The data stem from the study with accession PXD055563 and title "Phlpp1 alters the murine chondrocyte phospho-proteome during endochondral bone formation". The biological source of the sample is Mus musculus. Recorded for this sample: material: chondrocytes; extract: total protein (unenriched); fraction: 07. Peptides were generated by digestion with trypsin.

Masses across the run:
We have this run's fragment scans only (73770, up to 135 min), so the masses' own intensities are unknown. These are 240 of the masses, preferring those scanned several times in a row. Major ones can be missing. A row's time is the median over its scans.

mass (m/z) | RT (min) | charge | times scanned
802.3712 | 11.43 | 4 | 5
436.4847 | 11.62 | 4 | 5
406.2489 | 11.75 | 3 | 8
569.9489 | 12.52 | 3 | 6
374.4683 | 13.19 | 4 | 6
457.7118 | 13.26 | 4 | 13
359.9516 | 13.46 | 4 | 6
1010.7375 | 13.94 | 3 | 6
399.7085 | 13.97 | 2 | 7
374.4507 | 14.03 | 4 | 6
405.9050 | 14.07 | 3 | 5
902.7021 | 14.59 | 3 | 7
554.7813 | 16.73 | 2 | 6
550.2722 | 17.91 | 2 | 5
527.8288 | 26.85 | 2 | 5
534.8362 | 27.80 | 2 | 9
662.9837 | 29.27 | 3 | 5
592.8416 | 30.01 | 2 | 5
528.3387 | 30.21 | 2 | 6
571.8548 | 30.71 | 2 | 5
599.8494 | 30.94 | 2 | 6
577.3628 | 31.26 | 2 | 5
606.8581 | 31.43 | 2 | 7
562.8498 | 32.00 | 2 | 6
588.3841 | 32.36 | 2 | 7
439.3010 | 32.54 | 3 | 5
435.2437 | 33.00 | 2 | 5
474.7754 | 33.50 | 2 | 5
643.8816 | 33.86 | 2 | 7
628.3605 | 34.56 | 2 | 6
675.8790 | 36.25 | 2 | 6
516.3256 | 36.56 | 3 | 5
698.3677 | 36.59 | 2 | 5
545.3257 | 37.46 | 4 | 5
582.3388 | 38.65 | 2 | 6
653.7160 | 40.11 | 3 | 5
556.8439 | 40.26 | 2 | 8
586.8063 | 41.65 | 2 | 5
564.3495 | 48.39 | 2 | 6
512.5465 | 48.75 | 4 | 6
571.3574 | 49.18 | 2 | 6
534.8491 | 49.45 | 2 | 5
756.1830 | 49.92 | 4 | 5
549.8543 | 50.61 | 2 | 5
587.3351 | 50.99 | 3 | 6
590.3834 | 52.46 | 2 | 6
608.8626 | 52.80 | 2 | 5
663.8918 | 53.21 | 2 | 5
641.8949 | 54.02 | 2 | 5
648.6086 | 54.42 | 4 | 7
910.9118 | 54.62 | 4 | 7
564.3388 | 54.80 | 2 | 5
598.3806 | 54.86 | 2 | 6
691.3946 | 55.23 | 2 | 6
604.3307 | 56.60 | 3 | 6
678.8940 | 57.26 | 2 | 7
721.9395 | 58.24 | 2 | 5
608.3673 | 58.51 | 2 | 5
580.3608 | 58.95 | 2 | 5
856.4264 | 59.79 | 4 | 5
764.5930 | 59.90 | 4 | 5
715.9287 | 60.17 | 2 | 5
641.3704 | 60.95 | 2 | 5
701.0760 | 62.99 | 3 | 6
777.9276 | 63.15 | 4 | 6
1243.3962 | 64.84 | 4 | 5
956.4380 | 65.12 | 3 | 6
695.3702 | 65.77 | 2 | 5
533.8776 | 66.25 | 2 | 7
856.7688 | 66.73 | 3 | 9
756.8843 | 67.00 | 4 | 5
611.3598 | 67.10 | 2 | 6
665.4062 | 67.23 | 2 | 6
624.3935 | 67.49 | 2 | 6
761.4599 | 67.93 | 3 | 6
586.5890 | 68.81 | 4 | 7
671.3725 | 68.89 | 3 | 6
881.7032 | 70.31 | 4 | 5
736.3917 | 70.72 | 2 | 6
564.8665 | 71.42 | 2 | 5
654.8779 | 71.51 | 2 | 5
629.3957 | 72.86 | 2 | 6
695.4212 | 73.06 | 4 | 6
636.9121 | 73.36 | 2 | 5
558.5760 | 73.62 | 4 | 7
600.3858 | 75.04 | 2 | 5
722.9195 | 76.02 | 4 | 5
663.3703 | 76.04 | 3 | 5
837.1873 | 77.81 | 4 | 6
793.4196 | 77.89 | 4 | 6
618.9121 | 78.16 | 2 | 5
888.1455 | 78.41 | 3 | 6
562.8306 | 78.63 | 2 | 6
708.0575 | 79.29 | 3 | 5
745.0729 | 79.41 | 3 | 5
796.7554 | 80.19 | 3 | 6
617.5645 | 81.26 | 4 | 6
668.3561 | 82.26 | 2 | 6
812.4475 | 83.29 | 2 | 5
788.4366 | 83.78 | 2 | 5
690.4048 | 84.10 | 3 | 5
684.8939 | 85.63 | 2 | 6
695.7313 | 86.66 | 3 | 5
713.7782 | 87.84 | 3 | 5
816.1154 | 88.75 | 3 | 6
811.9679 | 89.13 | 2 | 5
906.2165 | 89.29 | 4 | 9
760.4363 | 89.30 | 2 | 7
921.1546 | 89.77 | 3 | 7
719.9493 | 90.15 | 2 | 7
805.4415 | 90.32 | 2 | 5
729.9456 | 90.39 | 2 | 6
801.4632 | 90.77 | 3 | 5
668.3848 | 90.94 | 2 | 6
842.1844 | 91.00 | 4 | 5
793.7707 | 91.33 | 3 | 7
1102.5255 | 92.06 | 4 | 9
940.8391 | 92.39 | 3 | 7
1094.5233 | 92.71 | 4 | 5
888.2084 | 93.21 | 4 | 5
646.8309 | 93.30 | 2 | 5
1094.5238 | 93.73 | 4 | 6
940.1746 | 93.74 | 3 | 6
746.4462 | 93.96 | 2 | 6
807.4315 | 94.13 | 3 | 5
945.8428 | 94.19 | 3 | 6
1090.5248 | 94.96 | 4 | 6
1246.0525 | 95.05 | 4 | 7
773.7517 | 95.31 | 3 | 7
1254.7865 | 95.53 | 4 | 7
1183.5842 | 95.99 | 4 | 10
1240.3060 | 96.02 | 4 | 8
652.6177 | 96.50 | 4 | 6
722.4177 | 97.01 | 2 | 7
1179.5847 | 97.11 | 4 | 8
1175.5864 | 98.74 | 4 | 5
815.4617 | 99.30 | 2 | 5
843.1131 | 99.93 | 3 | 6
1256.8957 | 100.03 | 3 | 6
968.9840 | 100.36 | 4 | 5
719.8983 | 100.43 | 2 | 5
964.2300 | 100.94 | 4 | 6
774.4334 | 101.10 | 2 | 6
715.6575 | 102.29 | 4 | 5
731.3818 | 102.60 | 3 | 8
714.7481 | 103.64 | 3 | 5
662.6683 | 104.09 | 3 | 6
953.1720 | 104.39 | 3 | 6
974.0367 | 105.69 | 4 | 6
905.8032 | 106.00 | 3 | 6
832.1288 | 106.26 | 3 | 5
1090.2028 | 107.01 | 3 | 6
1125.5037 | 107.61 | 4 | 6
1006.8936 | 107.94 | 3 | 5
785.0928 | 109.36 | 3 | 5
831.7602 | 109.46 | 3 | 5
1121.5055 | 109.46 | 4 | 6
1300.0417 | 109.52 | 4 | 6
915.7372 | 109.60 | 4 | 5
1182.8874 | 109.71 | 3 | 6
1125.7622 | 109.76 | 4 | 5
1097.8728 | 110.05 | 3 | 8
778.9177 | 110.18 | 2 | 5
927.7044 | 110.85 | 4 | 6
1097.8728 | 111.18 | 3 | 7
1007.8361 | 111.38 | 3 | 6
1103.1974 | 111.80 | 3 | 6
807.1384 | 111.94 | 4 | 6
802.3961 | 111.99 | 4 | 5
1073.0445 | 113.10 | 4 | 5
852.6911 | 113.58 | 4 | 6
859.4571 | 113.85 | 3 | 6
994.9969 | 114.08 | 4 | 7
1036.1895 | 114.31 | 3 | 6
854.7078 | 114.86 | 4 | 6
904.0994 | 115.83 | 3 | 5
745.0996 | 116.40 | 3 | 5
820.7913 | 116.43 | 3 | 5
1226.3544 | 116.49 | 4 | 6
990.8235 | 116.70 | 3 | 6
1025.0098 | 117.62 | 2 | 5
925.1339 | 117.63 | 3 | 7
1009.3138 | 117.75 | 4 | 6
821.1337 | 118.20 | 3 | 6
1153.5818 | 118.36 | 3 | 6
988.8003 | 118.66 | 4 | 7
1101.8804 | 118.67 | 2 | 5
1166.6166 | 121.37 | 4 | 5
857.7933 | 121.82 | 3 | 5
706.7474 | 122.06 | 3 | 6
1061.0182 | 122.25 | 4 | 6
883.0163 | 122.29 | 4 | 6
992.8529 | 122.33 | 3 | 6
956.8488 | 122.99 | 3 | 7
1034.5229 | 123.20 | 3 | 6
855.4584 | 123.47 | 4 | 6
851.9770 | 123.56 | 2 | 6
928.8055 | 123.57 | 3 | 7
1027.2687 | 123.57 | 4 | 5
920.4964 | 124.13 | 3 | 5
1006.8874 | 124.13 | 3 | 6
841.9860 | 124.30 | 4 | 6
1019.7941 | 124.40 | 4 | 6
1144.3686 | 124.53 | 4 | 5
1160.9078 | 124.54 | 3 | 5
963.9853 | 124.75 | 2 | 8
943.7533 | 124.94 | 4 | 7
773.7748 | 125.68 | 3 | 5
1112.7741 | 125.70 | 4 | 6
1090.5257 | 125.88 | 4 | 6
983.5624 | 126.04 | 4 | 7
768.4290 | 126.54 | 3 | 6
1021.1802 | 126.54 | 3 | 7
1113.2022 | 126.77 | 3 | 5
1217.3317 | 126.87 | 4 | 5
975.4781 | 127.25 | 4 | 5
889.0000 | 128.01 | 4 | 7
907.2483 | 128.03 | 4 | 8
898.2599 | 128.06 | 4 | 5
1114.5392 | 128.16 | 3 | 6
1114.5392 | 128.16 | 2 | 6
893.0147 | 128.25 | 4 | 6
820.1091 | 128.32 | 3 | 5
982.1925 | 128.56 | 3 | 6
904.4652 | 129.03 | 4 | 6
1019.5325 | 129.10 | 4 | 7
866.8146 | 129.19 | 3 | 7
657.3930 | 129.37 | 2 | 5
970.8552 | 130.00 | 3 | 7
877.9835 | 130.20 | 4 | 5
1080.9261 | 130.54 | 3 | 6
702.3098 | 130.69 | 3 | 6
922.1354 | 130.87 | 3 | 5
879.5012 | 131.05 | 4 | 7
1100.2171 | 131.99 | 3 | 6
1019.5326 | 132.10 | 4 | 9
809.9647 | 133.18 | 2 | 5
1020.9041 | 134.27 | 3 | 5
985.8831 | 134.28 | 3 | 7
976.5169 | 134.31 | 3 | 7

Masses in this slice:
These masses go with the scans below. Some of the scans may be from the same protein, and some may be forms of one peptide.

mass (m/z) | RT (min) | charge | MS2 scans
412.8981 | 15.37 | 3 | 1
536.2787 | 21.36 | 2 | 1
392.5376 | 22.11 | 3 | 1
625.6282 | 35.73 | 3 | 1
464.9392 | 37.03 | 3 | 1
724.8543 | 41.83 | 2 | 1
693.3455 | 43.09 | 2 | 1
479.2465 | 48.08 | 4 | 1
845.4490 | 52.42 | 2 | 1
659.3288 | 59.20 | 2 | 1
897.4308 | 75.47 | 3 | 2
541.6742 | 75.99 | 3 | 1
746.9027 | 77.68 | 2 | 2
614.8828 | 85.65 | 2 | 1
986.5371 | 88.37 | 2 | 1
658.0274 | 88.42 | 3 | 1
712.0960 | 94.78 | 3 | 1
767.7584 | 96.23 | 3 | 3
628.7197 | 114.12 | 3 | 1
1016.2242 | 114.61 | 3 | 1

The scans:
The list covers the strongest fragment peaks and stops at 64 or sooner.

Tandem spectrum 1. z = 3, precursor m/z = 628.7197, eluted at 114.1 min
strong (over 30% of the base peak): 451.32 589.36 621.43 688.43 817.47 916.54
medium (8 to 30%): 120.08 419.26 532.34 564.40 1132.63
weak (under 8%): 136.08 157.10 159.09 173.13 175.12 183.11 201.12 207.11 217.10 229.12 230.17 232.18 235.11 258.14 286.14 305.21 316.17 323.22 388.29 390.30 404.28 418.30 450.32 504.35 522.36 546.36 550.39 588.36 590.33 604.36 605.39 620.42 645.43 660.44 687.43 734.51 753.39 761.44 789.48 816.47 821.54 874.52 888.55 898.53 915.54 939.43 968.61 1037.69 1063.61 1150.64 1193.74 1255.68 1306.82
Sequences that fit:
1. (+304.21)-NIGVEVFSLGIK(+304.21) - 0.99
From: Collagen alpha-1(XII) chain (Col12a1, Q60847)
Fragment matches:
120.08	immonium F
157.10	int(GV)
173.13	int(SL-CO)
183.11	int(SL-H2O)
201.12	int(SL)
207.11	int(FS-CO)
217.10	int(FS-H2O)
229.12	int(VE)
235.11	int(FS)
258.14	int(SLG)
286.14	int(GVE)
305.21	tag ion
419.26	b1
451.32	y1
504.35	a2
532.34	b2
564.40	y2
589.36	b3
621.43	y3
660.44	a4
688.43	b4
734.51	y4
789.48	a5
817.47	b5
821.54	y5
888.55	a6
898.53	b6-H2O
916.54	b6
968.61	y6
1063.61	b7
1132.63	b8-H2O
1150.64	b8

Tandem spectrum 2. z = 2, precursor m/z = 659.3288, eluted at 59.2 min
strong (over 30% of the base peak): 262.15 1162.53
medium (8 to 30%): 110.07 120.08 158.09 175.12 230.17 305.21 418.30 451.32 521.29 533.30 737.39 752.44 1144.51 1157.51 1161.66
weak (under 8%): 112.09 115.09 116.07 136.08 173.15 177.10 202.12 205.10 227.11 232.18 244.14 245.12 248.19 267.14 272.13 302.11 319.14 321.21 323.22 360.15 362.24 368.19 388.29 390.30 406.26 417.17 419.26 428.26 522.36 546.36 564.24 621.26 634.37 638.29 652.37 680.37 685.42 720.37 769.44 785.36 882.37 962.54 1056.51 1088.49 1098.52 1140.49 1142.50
Sequences that fit:
1. (+304.21)-GGNFGFGDSR - 0.99
From: Heterogeneous nuclear ribonucleoproteins A2/B1 (Hnrnpa2b1, O88569)
Fragment matches:
112.09	immonium R-NH3
120.08	immonium F
158.09	y1-NH3
175.12	y1
177.10	int(FG-CO)
205.10	int(FG)
244.14	y2-H2O
245.12	y2-NH3
262.15	y2
305.21	tag ion
319.14	int(GNF)
360.15	y3-NH3
362.24	b1
417.17	y4-NH3
419.26	b2
533.30	b3
564.24	y5-NH3
621.26	y6-NH3
638.29	y6
652.37	a4
680.37	b4
720.37	b5-NH3
737.39	b5
785.36	y7
882.37	y8-NH3
1056.51	b8

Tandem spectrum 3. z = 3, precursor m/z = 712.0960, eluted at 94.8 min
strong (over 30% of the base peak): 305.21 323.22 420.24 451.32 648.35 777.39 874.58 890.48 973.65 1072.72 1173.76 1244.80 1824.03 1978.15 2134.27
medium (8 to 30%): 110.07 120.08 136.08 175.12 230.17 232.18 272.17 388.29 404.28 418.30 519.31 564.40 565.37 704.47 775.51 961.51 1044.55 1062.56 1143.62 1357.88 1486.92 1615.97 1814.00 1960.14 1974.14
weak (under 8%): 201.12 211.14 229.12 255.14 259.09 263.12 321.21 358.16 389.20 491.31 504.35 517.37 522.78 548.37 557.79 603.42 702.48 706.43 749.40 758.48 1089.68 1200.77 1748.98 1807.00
Sequences that fit:
1. (+304.21)-DVEEIATVVVAK(+304.21)PR - 0.99
From: Protein LLP homolog (Llph, Q9D945)
Fragment matches:
175.12	y1
201.12	int(TV)
229.12	int(VE)
255.14	y2-NH3
259.09	int(EE)
272.17	y2
305.21	tag ion
358.16	int(VEE)
420.24	b1
491.31	a2
504.35	int(AK(+304.21))
519.31	b2
603.42	int(VAK(+304.21))
648.35	b3
702.48	int(VVAK(+304.21))
704.47	y3
749.40	a4
758.48	y4-NH3
775.51	y4
777.39	b4
874.58	y5
890.48	b5
961.51	b6
973.65	y6
1044.55	b7-H2O
1062.56	b7
1072.72	y7
1143.62	b8-H2O
1173.76	y8
1244.80	y9
1357.88	y10
1486.92	y11
1615.97	y12
2134.27	parent

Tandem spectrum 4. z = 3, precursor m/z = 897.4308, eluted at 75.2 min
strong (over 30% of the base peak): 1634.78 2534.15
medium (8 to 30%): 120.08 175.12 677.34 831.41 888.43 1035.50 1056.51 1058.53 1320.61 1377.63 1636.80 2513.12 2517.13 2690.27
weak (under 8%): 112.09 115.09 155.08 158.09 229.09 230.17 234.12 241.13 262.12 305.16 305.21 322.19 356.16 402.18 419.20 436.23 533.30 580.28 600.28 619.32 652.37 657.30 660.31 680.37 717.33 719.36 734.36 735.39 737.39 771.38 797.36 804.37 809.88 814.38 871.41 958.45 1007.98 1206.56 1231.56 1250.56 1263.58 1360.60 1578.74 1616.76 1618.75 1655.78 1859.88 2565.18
Compared with scan 2, the neutral mass is about 1372.63 Da heavier. The peaks in common include that scan's b3, b4, b5, b8 and y1. Shifted by that mass: scan 2's y2 to 1634.78 (y17 here).
Sequences that fit:
1. (+304.21)-GGNFGFGDSR(+14.02)GGGGNFGPGPGSNFR - 0.90
From: Heterogeneous nuclear ribonucleoproteins A2/B1 (Hnrnpa2b1, O88569)
Fragment matches:
112.09	immonium R-NH3
120.08	immonium F
155.08	int(GP)
158.09	y1-NH3
175.12	y1
229.09	int(GGN)
234.12	int(NF-CO)
262.12	int(NF)
305.16	y2-NH3
305.21	tag ion
322.19	y2
356.16	int(PGSN)
419.20	y3-NH3
436.23	y3
533.30	b3
580.28	y5
652.37	a4
660.31	y6-NH3
677.34	y6
680.37	b4
717.33	y7-NH3
734.36	y7
737.39	b5
771.38	b14(2+)
814.38	y8-NH3
831.41	y8
871.41	y9-NH3
888.43	y9
1035.50	y10
1056.51	b8
1206.56	y12
1263.58	y13
1320.61	y14
1360.60	y15-NH3
1377.63	y15
1616.76	y17-H2O
1634.78	y17
1655.78	b15
1859.88	b17
2690.27	parent

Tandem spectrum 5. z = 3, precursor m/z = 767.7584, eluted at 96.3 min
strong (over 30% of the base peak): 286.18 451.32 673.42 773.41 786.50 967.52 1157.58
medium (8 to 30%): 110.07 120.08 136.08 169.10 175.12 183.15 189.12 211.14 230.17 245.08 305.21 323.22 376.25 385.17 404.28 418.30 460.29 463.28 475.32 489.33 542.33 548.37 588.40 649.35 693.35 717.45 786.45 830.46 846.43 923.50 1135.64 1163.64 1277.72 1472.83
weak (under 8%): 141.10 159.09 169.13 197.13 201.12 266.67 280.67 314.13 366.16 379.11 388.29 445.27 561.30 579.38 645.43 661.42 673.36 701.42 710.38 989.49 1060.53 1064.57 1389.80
Sequences that fit:
1. (+304.21)-ASPLLLSSAPATDPTDAITR - 0.99
From: DISP complex protein LRCH3 (Lrch3, Q8BVU0)
Fragment matches:
175.12	y1
286.18	int(AIT)
305.21	tag ion
314.13	int(TDP)
376.25	b1
385.17	int(PATD)
445.27	b2-H2O
460.29	y4
463.28	b2
542.33	b3-H2O
645.43	a4
673.42	b4
773.41	y7
786.50	b5
989.49	y9
1060.53	y10
1157.58	y11

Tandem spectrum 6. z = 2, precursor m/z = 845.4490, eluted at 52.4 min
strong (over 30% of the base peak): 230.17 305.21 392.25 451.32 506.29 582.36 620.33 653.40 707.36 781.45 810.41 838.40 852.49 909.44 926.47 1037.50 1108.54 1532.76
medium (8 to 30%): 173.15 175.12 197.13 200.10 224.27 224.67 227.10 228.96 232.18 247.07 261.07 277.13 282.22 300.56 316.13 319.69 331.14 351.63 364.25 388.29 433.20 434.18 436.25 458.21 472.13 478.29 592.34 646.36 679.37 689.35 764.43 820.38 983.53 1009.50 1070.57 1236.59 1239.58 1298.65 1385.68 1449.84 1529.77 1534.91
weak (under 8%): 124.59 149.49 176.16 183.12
Sequences that fit:
1. (+304.21)-SNNSMAQAMK(+304.21) - 0.99
From: Charged multivesicular body protein 2a (Chmp2a, Q9DB34)
Fragment matches:
200.10	int(AQ)
305.21	tag ion
316.13	int(NNS)
331.14	int(MAQ)
364.25	a1
392.25	b1
451.32	y1
478.29	a2
506.29	b2
582.36	y2
592.34	a3
620.33	b3
653.40	y3
679.37	a4
689.35	b4-H2O
707.36	b4
764.43	y4-NH3
781.45	y4
810.41	a5
838.40	b5
852.49	y5
909.44	b6
983.53	y6
1009.50	a7
1037.50	b7
1070.57	y7
1108.54	b8
1239.58	b9
1298.65	y9

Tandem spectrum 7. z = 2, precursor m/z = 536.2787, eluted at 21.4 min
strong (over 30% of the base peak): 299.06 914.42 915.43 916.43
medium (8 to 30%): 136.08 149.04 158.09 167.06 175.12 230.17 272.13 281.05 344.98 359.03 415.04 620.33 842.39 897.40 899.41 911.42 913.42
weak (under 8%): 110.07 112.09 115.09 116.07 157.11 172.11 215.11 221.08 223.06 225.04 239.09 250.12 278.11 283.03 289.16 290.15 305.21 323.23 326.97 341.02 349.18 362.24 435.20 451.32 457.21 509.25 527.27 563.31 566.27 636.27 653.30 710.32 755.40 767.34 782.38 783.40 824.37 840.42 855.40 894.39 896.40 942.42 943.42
Sequences that fit:
1. (+304.21)-GGSGGYGGR - 0.99
From: Heterogeneous nuclear ribonucleoproteins A2/B1 (Hnrnpa2b1, O88569)
Fragment matches:
112.09	immonium R-NH3
136.08	immonium Y
157.11	y1-H2O
158.09	y1-NH3
175.12	y1
215.11	y2-NH3
272.13	y3-NH3
289.16	y3
305.21	tag ion
362.24	b1
435.20	y4-NH3
509.25	y5
527.27	parent-H2O(2+)
563.31	b4
566.27	y6
620.33	b5
636.27	y7-NH3
653.30	y7
710.32	y8
755.40	a6
783.40	b6
840.42	b7

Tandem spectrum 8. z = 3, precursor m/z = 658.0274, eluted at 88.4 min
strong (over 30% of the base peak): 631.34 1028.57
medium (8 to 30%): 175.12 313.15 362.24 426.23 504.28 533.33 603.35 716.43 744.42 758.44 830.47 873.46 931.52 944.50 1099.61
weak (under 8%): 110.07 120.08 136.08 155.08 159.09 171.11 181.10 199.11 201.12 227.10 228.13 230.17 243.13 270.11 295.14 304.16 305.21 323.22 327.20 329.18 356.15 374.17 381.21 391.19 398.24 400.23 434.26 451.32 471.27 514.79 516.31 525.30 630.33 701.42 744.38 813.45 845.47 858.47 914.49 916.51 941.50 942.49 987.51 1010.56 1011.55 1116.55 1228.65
Sequences that fit:
1. (+304.21)-GPGDLEAPTNLVISER - 0.99
From: Collagen alpha-1(XII) chain (Col12a1, Q60847)
Fragment matches:
155.08	int(PG)
171.11	int(PT-CO)
175.12	y1
181.10	int(PT-H2O)
199.11	int(PT)
201.12	int(IS)
228.13	int(NL)
243.13	int(LE)
270.11	int(PGD)
295.14	int(PTN-H2O)
304.16	y2
305.21	tag ion
313.15	int(PTN)
327.20	int(NLV)
329.18	int(TNL)
362.24	b1
374.17	y3-NH3
391.19	y3
426.23	int(PTNL)
504.28	y4
514.79	y9(2+)
516.31	b3
525.30	int(PTNLV)
603.35	y5
631.34	b4
716.43	y6
744.42	b5
813.45	y7-NH3
830.47	y7
845.47	a6
873.46	b6
914.49	y8-NH3
916.51	a7
931.52	y8
944.50	b7
1010.56	y9-H2O
1011.55	y9-NH3
1028.57	y9
1099.61	y10
1228.65	y11
Probable co-eluting peptide: (+304.21)-EVPAGPEELSWAAGPR, 3+, precursor 657.35. Ions: y4 400.23, y5 471.27, b2 533.33, b4 701.42, y7 744.38, b5 758.44

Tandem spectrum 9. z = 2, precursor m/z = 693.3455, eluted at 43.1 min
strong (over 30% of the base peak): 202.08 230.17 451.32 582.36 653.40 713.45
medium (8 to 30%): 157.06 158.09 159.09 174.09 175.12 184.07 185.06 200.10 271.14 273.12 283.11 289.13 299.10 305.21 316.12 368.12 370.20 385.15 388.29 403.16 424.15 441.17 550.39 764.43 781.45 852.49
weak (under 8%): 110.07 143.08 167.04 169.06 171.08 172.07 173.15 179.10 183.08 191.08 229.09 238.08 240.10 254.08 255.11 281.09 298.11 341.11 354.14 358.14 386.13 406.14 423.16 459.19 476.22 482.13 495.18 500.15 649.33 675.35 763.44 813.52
Compared with scan 6, this peptide measures about 304.21 Da lighter. Shared peaks include scan 6's y1, y2, y3, y4 and y5. Shifted by that mass: that scan's b2 to 202.08, b3 to 316.12, b4 to 403.16.
Sequences that fit:
1. SNNSMAQAMK(+304.21) - 0.99
From: Charged multivesicular body protein 2a (Chmp2a, Q9DB34)
Fragment matches:
174.09	a2
184.07	b2-H2O
185.06	b2-NH3
200.10	int(AQ)
202.08	b2
229.09	int(NN)
271.14	int(AQA)
298.11	b3-H2O
299.10	b3-NH3
305.21	tag ion
316.12	b3
385.15	b4-H2O
386.13	b4-NH3
403.16	b4
451.32	y1
582.36	y2
653.40	y3
763.44	y4-H2O
764.43	y4-NH3
781.45	y4
852.49	y5

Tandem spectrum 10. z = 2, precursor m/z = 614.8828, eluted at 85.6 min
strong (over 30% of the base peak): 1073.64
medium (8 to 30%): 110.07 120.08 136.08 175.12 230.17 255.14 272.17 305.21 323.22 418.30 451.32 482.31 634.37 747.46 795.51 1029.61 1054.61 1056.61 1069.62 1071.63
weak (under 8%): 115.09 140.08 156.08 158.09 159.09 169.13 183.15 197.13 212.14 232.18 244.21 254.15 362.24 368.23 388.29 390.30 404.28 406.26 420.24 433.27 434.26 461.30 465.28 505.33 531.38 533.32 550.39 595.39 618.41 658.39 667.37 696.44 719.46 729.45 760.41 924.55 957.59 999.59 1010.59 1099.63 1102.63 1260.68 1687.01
Sequences that fit:
1. (+304.21)-EVTLPLPR - 0.99
From: Collagen alpha-1(XII) chain (Col12a1, Q60847)
Fragment matches:
158.09	y1-NH3
175.12	y1
255.14	y2-NH3
272.17	y2
305.21	tag ion
368.23	y3-NH3
406.26	a1
434.26	b1
465.28	y4-NH3
482.31	y4
505.33	a2
533.32	b2
595.39	y5
634.37	b3
696.44	y6
719.46	a4
729.45	b4-H2O
747.46	b4
795.51	y7
957.59	b6

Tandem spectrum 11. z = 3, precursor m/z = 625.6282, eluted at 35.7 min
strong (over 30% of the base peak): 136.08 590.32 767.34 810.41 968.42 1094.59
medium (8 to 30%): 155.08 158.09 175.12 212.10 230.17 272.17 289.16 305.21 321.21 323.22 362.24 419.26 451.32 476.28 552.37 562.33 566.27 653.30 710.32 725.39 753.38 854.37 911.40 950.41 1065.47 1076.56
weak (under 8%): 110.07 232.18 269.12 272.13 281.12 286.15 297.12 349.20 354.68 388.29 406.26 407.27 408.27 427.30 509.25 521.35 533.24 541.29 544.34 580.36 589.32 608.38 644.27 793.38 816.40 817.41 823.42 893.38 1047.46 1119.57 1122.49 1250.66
Compared with scan 7, this peptide measures about 803.32 Da heavier. Shared peaks include scan 7's b1, y1, y3, y5, y6, y7 and y8.
Sequences that fit:
1. (+304.21)-GGGNYGPGGSGGSGGYGGR - 0.99
From: Heterogeneous nuclear ribonucleoproteins A2/B1 (Hnrnpa2b1, O88569)
Fragment matches:
136.08	immonium Y
155.08	int(GP)
158.09	y1-NH3
175.12	y1
212.10	int(GPG)
269.12	int(GPGG)
272.13	y3-NH3
289.16	y3
305.21	tag ion
362.24	b1
419.26	b2
476.28	b3
509.25	y5
533.24	y13(2+)
562.33	a4
566.27	y6
590.32	b4
653.30	y7
710.32	y8
725.39	a5
753.38	b5
767.34	y9
793.38	b6-NH3
810.41	b6
854.37	y10
893.38	y11-H2O
911.40	y11
950.41	y12-H2O
968.42	y12
1047.46	y13-H2O
1065.47	y13
1122.49	y14

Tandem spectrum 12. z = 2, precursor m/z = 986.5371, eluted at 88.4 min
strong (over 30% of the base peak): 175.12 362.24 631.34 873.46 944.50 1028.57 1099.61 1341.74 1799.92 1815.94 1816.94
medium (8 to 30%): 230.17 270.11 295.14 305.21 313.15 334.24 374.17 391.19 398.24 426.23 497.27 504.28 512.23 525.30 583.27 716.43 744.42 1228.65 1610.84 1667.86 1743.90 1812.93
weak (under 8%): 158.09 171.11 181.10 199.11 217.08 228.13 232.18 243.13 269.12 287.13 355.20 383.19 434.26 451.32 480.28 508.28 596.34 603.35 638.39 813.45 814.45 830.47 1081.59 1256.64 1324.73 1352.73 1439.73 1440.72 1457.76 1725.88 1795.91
The same neutral mass as scan 8, in a different charge state and at about the same time. Shared peaks include that scan's y3, y4, y5, y6, y7, y9, y10 and y11.
Sequences that fit:
1. (+304.21)-GPGDLEAPTNLVISER - 0.99
From: Collagen alpha-1(XII) chain (Col12a1, Q60847)
Fragment matches:
158.09	y1-NH3
171.11	int(PT-CO)
175.12	y1
181.10	int(PT-H2O)
199.11	int(PT)
217.08	int(SE)
228.13	int(NL)
243.13	int(LE)
270.11	int(PGD)
287.13	y2-NH3
295.14	int(PTN-H2O)
305.21	tag ion
313.15	int(PTN)
334.24	a1
362.24	b1
374.17	y3-NH3
383.19	int(PGDL)
391.19	y3
426.23	int(PTNL)
504.28	y4
512.23	int(PGDLE)
525.30	int(PTNLV)
583.27	int(PGDLEA)
603.35	y5
631.34	b4
638.39	int(PTNLVI)
716.43	y6
744.42	b5
813.45	y7-NH3
830.47	y7
873.46	b6
944.50	b7
1028.57	y9
1081.59	y10-H2O
1099.61	y10
1228.65	y11
1256.64	b10
1341.74	y12
1439.73	y13-NH3
1610.84	y15

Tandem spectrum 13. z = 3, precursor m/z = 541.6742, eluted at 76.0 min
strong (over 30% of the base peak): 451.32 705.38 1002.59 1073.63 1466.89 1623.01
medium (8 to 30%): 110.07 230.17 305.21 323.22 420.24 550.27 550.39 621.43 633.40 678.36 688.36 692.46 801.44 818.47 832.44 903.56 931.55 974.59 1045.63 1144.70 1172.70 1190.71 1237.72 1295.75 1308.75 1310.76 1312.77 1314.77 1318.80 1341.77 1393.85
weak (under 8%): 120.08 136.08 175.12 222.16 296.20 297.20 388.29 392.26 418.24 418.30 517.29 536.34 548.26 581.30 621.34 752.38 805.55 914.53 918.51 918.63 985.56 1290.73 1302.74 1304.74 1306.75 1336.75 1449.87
Sequences that fit:
1. (+304.21)-REDLLAAVK(+304.21) - 0.99
From: Collagen alpha-1(XII) chain (Col12a1, Q60847)
Fragment matches:
305.21	tag ion
451.32	y1
550.39	y2
621.43	y3
688.36	b3-NH3
692.46	y4
705.38	b3
801.44	b4-NH3
805.55	y5
818.47	b4
903.56	a5
914.53	b5-NH3
918.63	y6
931.55	b5
974.59	a6
985.56	b6-NH3
1002.59	b6
1045.63	a7
1073.63	b7
1144.70	y8-H2O
1172.70	b8
1623.01	parent

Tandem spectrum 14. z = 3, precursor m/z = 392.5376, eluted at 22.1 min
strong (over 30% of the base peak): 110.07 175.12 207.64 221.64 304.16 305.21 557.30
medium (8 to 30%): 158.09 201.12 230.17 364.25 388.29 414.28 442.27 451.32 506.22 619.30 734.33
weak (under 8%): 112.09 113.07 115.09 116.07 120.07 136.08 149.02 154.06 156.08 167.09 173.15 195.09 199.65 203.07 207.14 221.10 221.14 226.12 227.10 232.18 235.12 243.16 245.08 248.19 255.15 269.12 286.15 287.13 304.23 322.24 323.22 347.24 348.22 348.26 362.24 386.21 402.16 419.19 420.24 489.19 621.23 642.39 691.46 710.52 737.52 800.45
Sequences that fit:
1. (+304.21)-HDISDER - 0.99
From: RNA-binding protein 5 (Rbm5, Q91YE7)
Fragment matches:
110.07	immonium H
112.09	immonium R-NH3
158.09	y1-NH3
175.12	y1
201.12	int(IS)
203.07	int(SD)
221.64	b1(2+)
245.08	int(DE)
286.15	y2-H2O
287.13	y2-NH3
304.16	y2
305.21	tag ion
402.16	y3-NH3
414.28	a1
419.19	y3
442.27	b1
489.19	y4-NH3
506.22	y4
557.30	b2
619.30	y5
642.39	a3
734.33	y6

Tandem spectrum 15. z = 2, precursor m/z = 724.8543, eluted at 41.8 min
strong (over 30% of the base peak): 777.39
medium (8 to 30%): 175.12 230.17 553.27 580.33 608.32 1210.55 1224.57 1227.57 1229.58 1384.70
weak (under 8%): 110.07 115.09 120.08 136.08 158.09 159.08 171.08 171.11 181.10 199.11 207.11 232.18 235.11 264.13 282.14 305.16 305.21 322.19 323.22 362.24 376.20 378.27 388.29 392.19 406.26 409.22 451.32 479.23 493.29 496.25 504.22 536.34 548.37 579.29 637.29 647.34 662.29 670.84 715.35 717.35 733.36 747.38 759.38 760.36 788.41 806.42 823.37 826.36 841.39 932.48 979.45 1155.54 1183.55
Sequences that fit:
1. (+304.21)-TSDPTM(+15.99)SSFR - 0.99
From: Collagen alpha-1(XII) chain (Col12a1, Q60847)
Fragment matches:
120.08	immonium F
158.09	y1-NH3
175.12	y1
305.16	y2-NH3
305.21	tag ion
322.19	y2
378.27	a1
392.19	y3-NH3
406.26	b1
409.22	y3
479.23	y4-NH3
493.29	b2
496.25	y4
579.29	y5-CH4SO
580.33	a3
608.32	b3
777.39	y7-CH4SO
788.41	b5-H2O
806.42	b5
823.37	y7-H2O
841.39	y7
979.45	y9-CH4SO

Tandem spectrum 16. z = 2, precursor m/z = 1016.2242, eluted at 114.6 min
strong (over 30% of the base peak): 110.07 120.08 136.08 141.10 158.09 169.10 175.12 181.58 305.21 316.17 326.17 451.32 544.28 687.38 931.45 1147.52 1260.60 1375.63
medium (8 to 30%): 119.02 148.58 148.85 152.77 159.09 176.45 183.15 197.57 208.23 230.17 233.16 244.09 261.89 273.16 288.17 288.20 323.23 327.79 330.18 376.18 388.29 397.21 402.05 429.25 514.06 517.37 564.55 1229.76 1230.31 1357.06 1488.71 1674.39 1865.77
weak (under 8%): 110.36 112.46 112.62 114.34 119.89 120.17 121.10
Sequences that fit: unidentified

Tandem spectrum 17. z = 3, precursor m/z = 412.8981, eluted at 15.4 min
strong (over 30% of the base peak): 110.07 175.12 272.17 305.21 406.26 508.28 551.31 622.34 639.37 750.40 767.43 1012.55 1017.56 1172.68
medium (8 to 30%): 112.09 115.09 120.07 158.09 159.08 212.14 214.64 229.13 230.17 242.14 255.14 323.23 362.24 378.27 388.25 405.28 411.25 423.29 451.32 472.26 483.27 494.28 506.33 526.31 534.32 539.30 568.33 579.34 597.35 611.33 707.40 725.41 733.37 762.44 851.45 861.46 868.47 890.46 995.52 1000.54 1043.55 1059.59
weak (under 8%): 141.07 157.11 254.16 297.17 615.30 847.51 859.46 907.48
Sequences that fit:
1. (+304.21)-TQAGM(+15.99)RPR - 0.99
From: Collagen alpha-1(XII) chain (Col12a1, Q60847)
Fragment matches:
112.09	immonium R-NH3
157.11	y1-H2O
158.09	y1-NH3
175.12	y1
214.64	y3(2+)
254.16	y2-H2O
255.14	y2-NH3
272.17	y2
305.21	tag ion
378.27	a1
406.26	b1
411.25	y3-NH3
506.33	a2
534.32	b2
568.33	y5-CH4SO
615.30	y5-NH3
639.37	y6-CH4SO
767.43	y7-CH4SO

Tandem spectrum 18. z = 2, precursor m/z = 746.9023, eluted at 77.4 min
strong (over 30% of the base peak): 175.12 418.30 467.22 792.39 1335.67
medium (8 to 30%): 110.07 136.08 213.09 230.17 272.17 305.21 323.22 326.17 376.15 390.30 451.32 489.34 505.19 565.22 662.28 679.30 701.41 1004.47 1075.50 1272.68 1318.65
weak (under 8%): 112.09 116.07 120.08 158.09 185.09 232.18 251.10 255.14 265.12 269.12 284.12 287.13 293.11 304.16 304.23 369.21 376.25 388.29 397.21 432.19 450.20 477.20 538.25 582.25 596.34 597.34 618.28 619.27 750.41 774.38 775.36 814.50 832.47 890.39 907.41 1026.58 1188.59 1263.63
Sequences that fit:
1. (+304.21)-IAPDLPDYER - 0.99
From: DISP complex protein LRCH3 (Lrch3, Q8BVU0)
Fragment matches:
112.09	immonium R-NH3
136.08	immonium Y
158.09	y1-NH3
175.12	y1
185.09	int(PD-CO)
213.09	int(PD)
265.12	int(YE-CO)
284.12	int(APD)
287.13	y2-NH3
293.11	int(YE)
304.16	y2
305.21	tag ion
326.17	int(PDL)
376.15	int(PDY)
390.30	a1
397.21	int(APDL)
418.30	b1
450.20	y3-NH3
467.22	y3
489.34	b2
505.19	int(PDYE)
538.25	y9(2+)
565.22	y4-NH3
582.25	y4
662.28	y5-NH3
679.30	y5
701.41	b4
774.38	y6-H2O
775.36	y6-NH3
792.39	y6
814.50	b5
890.39	y7-NH3
907.41	y7
1004.47	y8
1026.58	b7
1075.50	y9

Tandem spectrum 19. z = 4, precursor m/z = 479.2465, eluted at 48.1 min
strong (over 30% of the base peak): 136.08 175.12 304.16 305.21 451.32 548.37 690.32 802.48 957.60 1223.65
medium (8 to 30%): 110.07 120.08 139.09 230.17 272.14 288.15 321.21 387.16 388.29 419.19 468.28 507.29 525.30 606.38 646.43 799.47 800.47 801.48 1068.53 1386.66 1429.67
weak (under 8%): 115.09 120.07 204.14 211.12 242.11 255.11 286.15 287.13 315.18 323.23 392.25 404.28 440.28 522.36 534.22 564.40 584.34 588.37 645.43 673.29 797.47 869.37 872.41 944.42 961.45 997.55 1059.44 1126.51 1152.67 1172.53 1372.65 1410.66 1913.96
Sequences that fit:
1. (+304.21)-YGSIIDRDDRDER - 0.99
From: RNA-binding protein 5 (Rbm5, Q91YE7)
Fragment matches:
136.08	immonium Y
175.12	y1
286.15	y2-H2O
287.13	y2-NH3
288.15	y4(2+)
304.16	y2
305.21	tag ion
387.16	int(DRD)
419.19	y3
440.28	a1
468.28	b1
507.29	b2-H2O
525.30	b2
584.34	a3
673.29	y5-NH3
690.32	y5
944.42	y7-NH3
961.45	y7
1059.44	y8-NH3
1172.53	y9-NH3
1372.65	y11-NH3
1429.67	y12-NH3
1913.96	parent

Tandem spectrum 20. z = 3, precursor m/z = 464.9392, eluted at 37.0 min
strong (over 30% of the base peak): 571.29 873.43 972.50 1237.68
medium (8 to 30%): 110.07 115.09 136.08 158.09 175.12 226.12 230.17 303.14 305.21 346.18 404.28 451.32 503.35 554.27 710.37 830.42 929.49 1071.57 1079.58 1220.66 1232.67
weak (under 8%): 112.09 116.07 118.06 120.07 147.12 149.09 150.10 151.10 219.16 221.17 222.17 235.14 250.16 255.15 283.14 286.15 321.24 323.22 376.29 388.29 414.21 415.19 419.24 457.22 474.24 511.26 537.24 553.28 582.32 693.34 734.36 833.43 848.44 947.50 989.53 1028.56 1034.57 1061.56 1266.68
Sequences that fit:
1. (+304.21)-VVYRPQGGGR - 0.99
From: Collagen alpha-1(XII) chain (Col12a1, Q60847)
Fragment matches:
112.09	immonium R-NH3
136.08	immonium Y
158.09	y1-NH3
175.12	y1
226.12	int(PQ)
283.14	int(PQG)
286.15	y6(2+)
305.21	tag ion
346.18	y4
376.29	a1
404.28	b1
419.24	int(VYR)
457.22	y5-NH3
474.24	y5
503.35	b2
554.27	y6-NH3
571.29	y6
710.37	y7-NH3
873.43	y8-NH3
972.50	y9-NH3
989.53	y9

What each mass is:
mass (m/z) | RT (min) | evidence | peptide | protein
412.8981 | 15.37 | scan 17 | (+304.21)-TQAGM(+15.99)RPR | Col12a1
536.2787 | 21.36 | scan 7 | (+304.21)-GGSGGYGGR | Hnrnpa2b1
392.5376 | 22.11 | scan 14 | (+304.21)-HDISDER | Rbm5
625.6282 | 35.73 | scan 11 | (+304.21)-GGGNYGPGGSGGSGGYGGR | Hnrnpa2b1
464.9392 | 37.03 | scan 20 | (+304.21)-VVYRPQGGGR | Col12a1
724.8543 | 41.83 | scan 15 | (+304.21)-TSDPTM(+15.99)SSFR | Col12a1
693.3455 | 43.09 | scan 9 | SNNSMAQAMK(+304.21) | Chmp2a
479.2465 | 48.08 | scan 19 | (+304.21)-YGSIIDRDDRDER | Rbm5
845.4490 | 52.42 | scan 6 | (+304.21)-SNNSMAQAMK(+304.21) | Chmp2a
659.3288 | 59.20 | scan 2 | (+304.21)-GGNFGFGDSR | Hnrnpa2b1
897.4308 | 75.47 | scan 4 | (+304.21)-GGNFGFGDSR(+14.02)GGGGNFGPGPGSNFR | Hnrnpa2b1
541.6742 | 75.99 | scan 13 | (+304.21)-REDLLAAVK(+304.21) | Col12a1
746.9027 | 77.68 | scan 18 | (+304.21)-IAPDLPDYER | Lrch3
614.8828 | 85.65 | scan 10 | (+304.21)-EVTLPLPR | Col12a1
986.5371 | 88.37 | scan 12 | (+304.21)-GPGDLEAPTNLVISER | Col12a1
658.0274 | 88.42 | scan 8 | (+304.21)-GPGDLEAPTNLVISER | Col12a1
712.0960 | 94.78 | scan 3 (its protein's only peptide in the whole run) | (+304.21)-DVEEIATVVVAK(+304.21)PR | Llph (rests on one peptide)
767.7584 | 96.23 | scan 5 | (+304.21)-ASPLLLSSAPATDPTDAITR | Lrch3
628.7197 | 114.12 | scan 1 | (+304.21)-NIGVEVFSLGIK(+304.21) | Col12a1
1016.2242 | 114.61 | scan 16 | unlabelled | -

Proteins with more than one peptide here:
- Scans 1, 8, 10, 12, 13, 15, 17 and 20: 7 peptides of Collagen alpha-1(XII) chain (Col12a1, Q60847). These scans cover residues 200-208, 266-277, 1028-1037, 1095-1104, 1292-1299, 1381-1396 and 1561-1568 of its 3120 residues.
- Scans 2, 4, 7 and 11: 4 peptides of Heterogeneous nuclear ribonucleoproteins A2/B1 (Hnrnpa2b1, O88569). These scans cover residues 204-228 and 332-350 of its 353 residues.
- Scans 5 and 18: 2 peptides of DISP complex protein LRCH3 (Lrch3, Q8BVU0). These scans cover residues 279-288 and 624-643 of its 778 residues.
- Scans 14 and 19: 2 peptides of RNA-binding protein 5 (Rbm5, Q91YE7). These scans cover residues 16-28 and 89-95 of its 815 residues.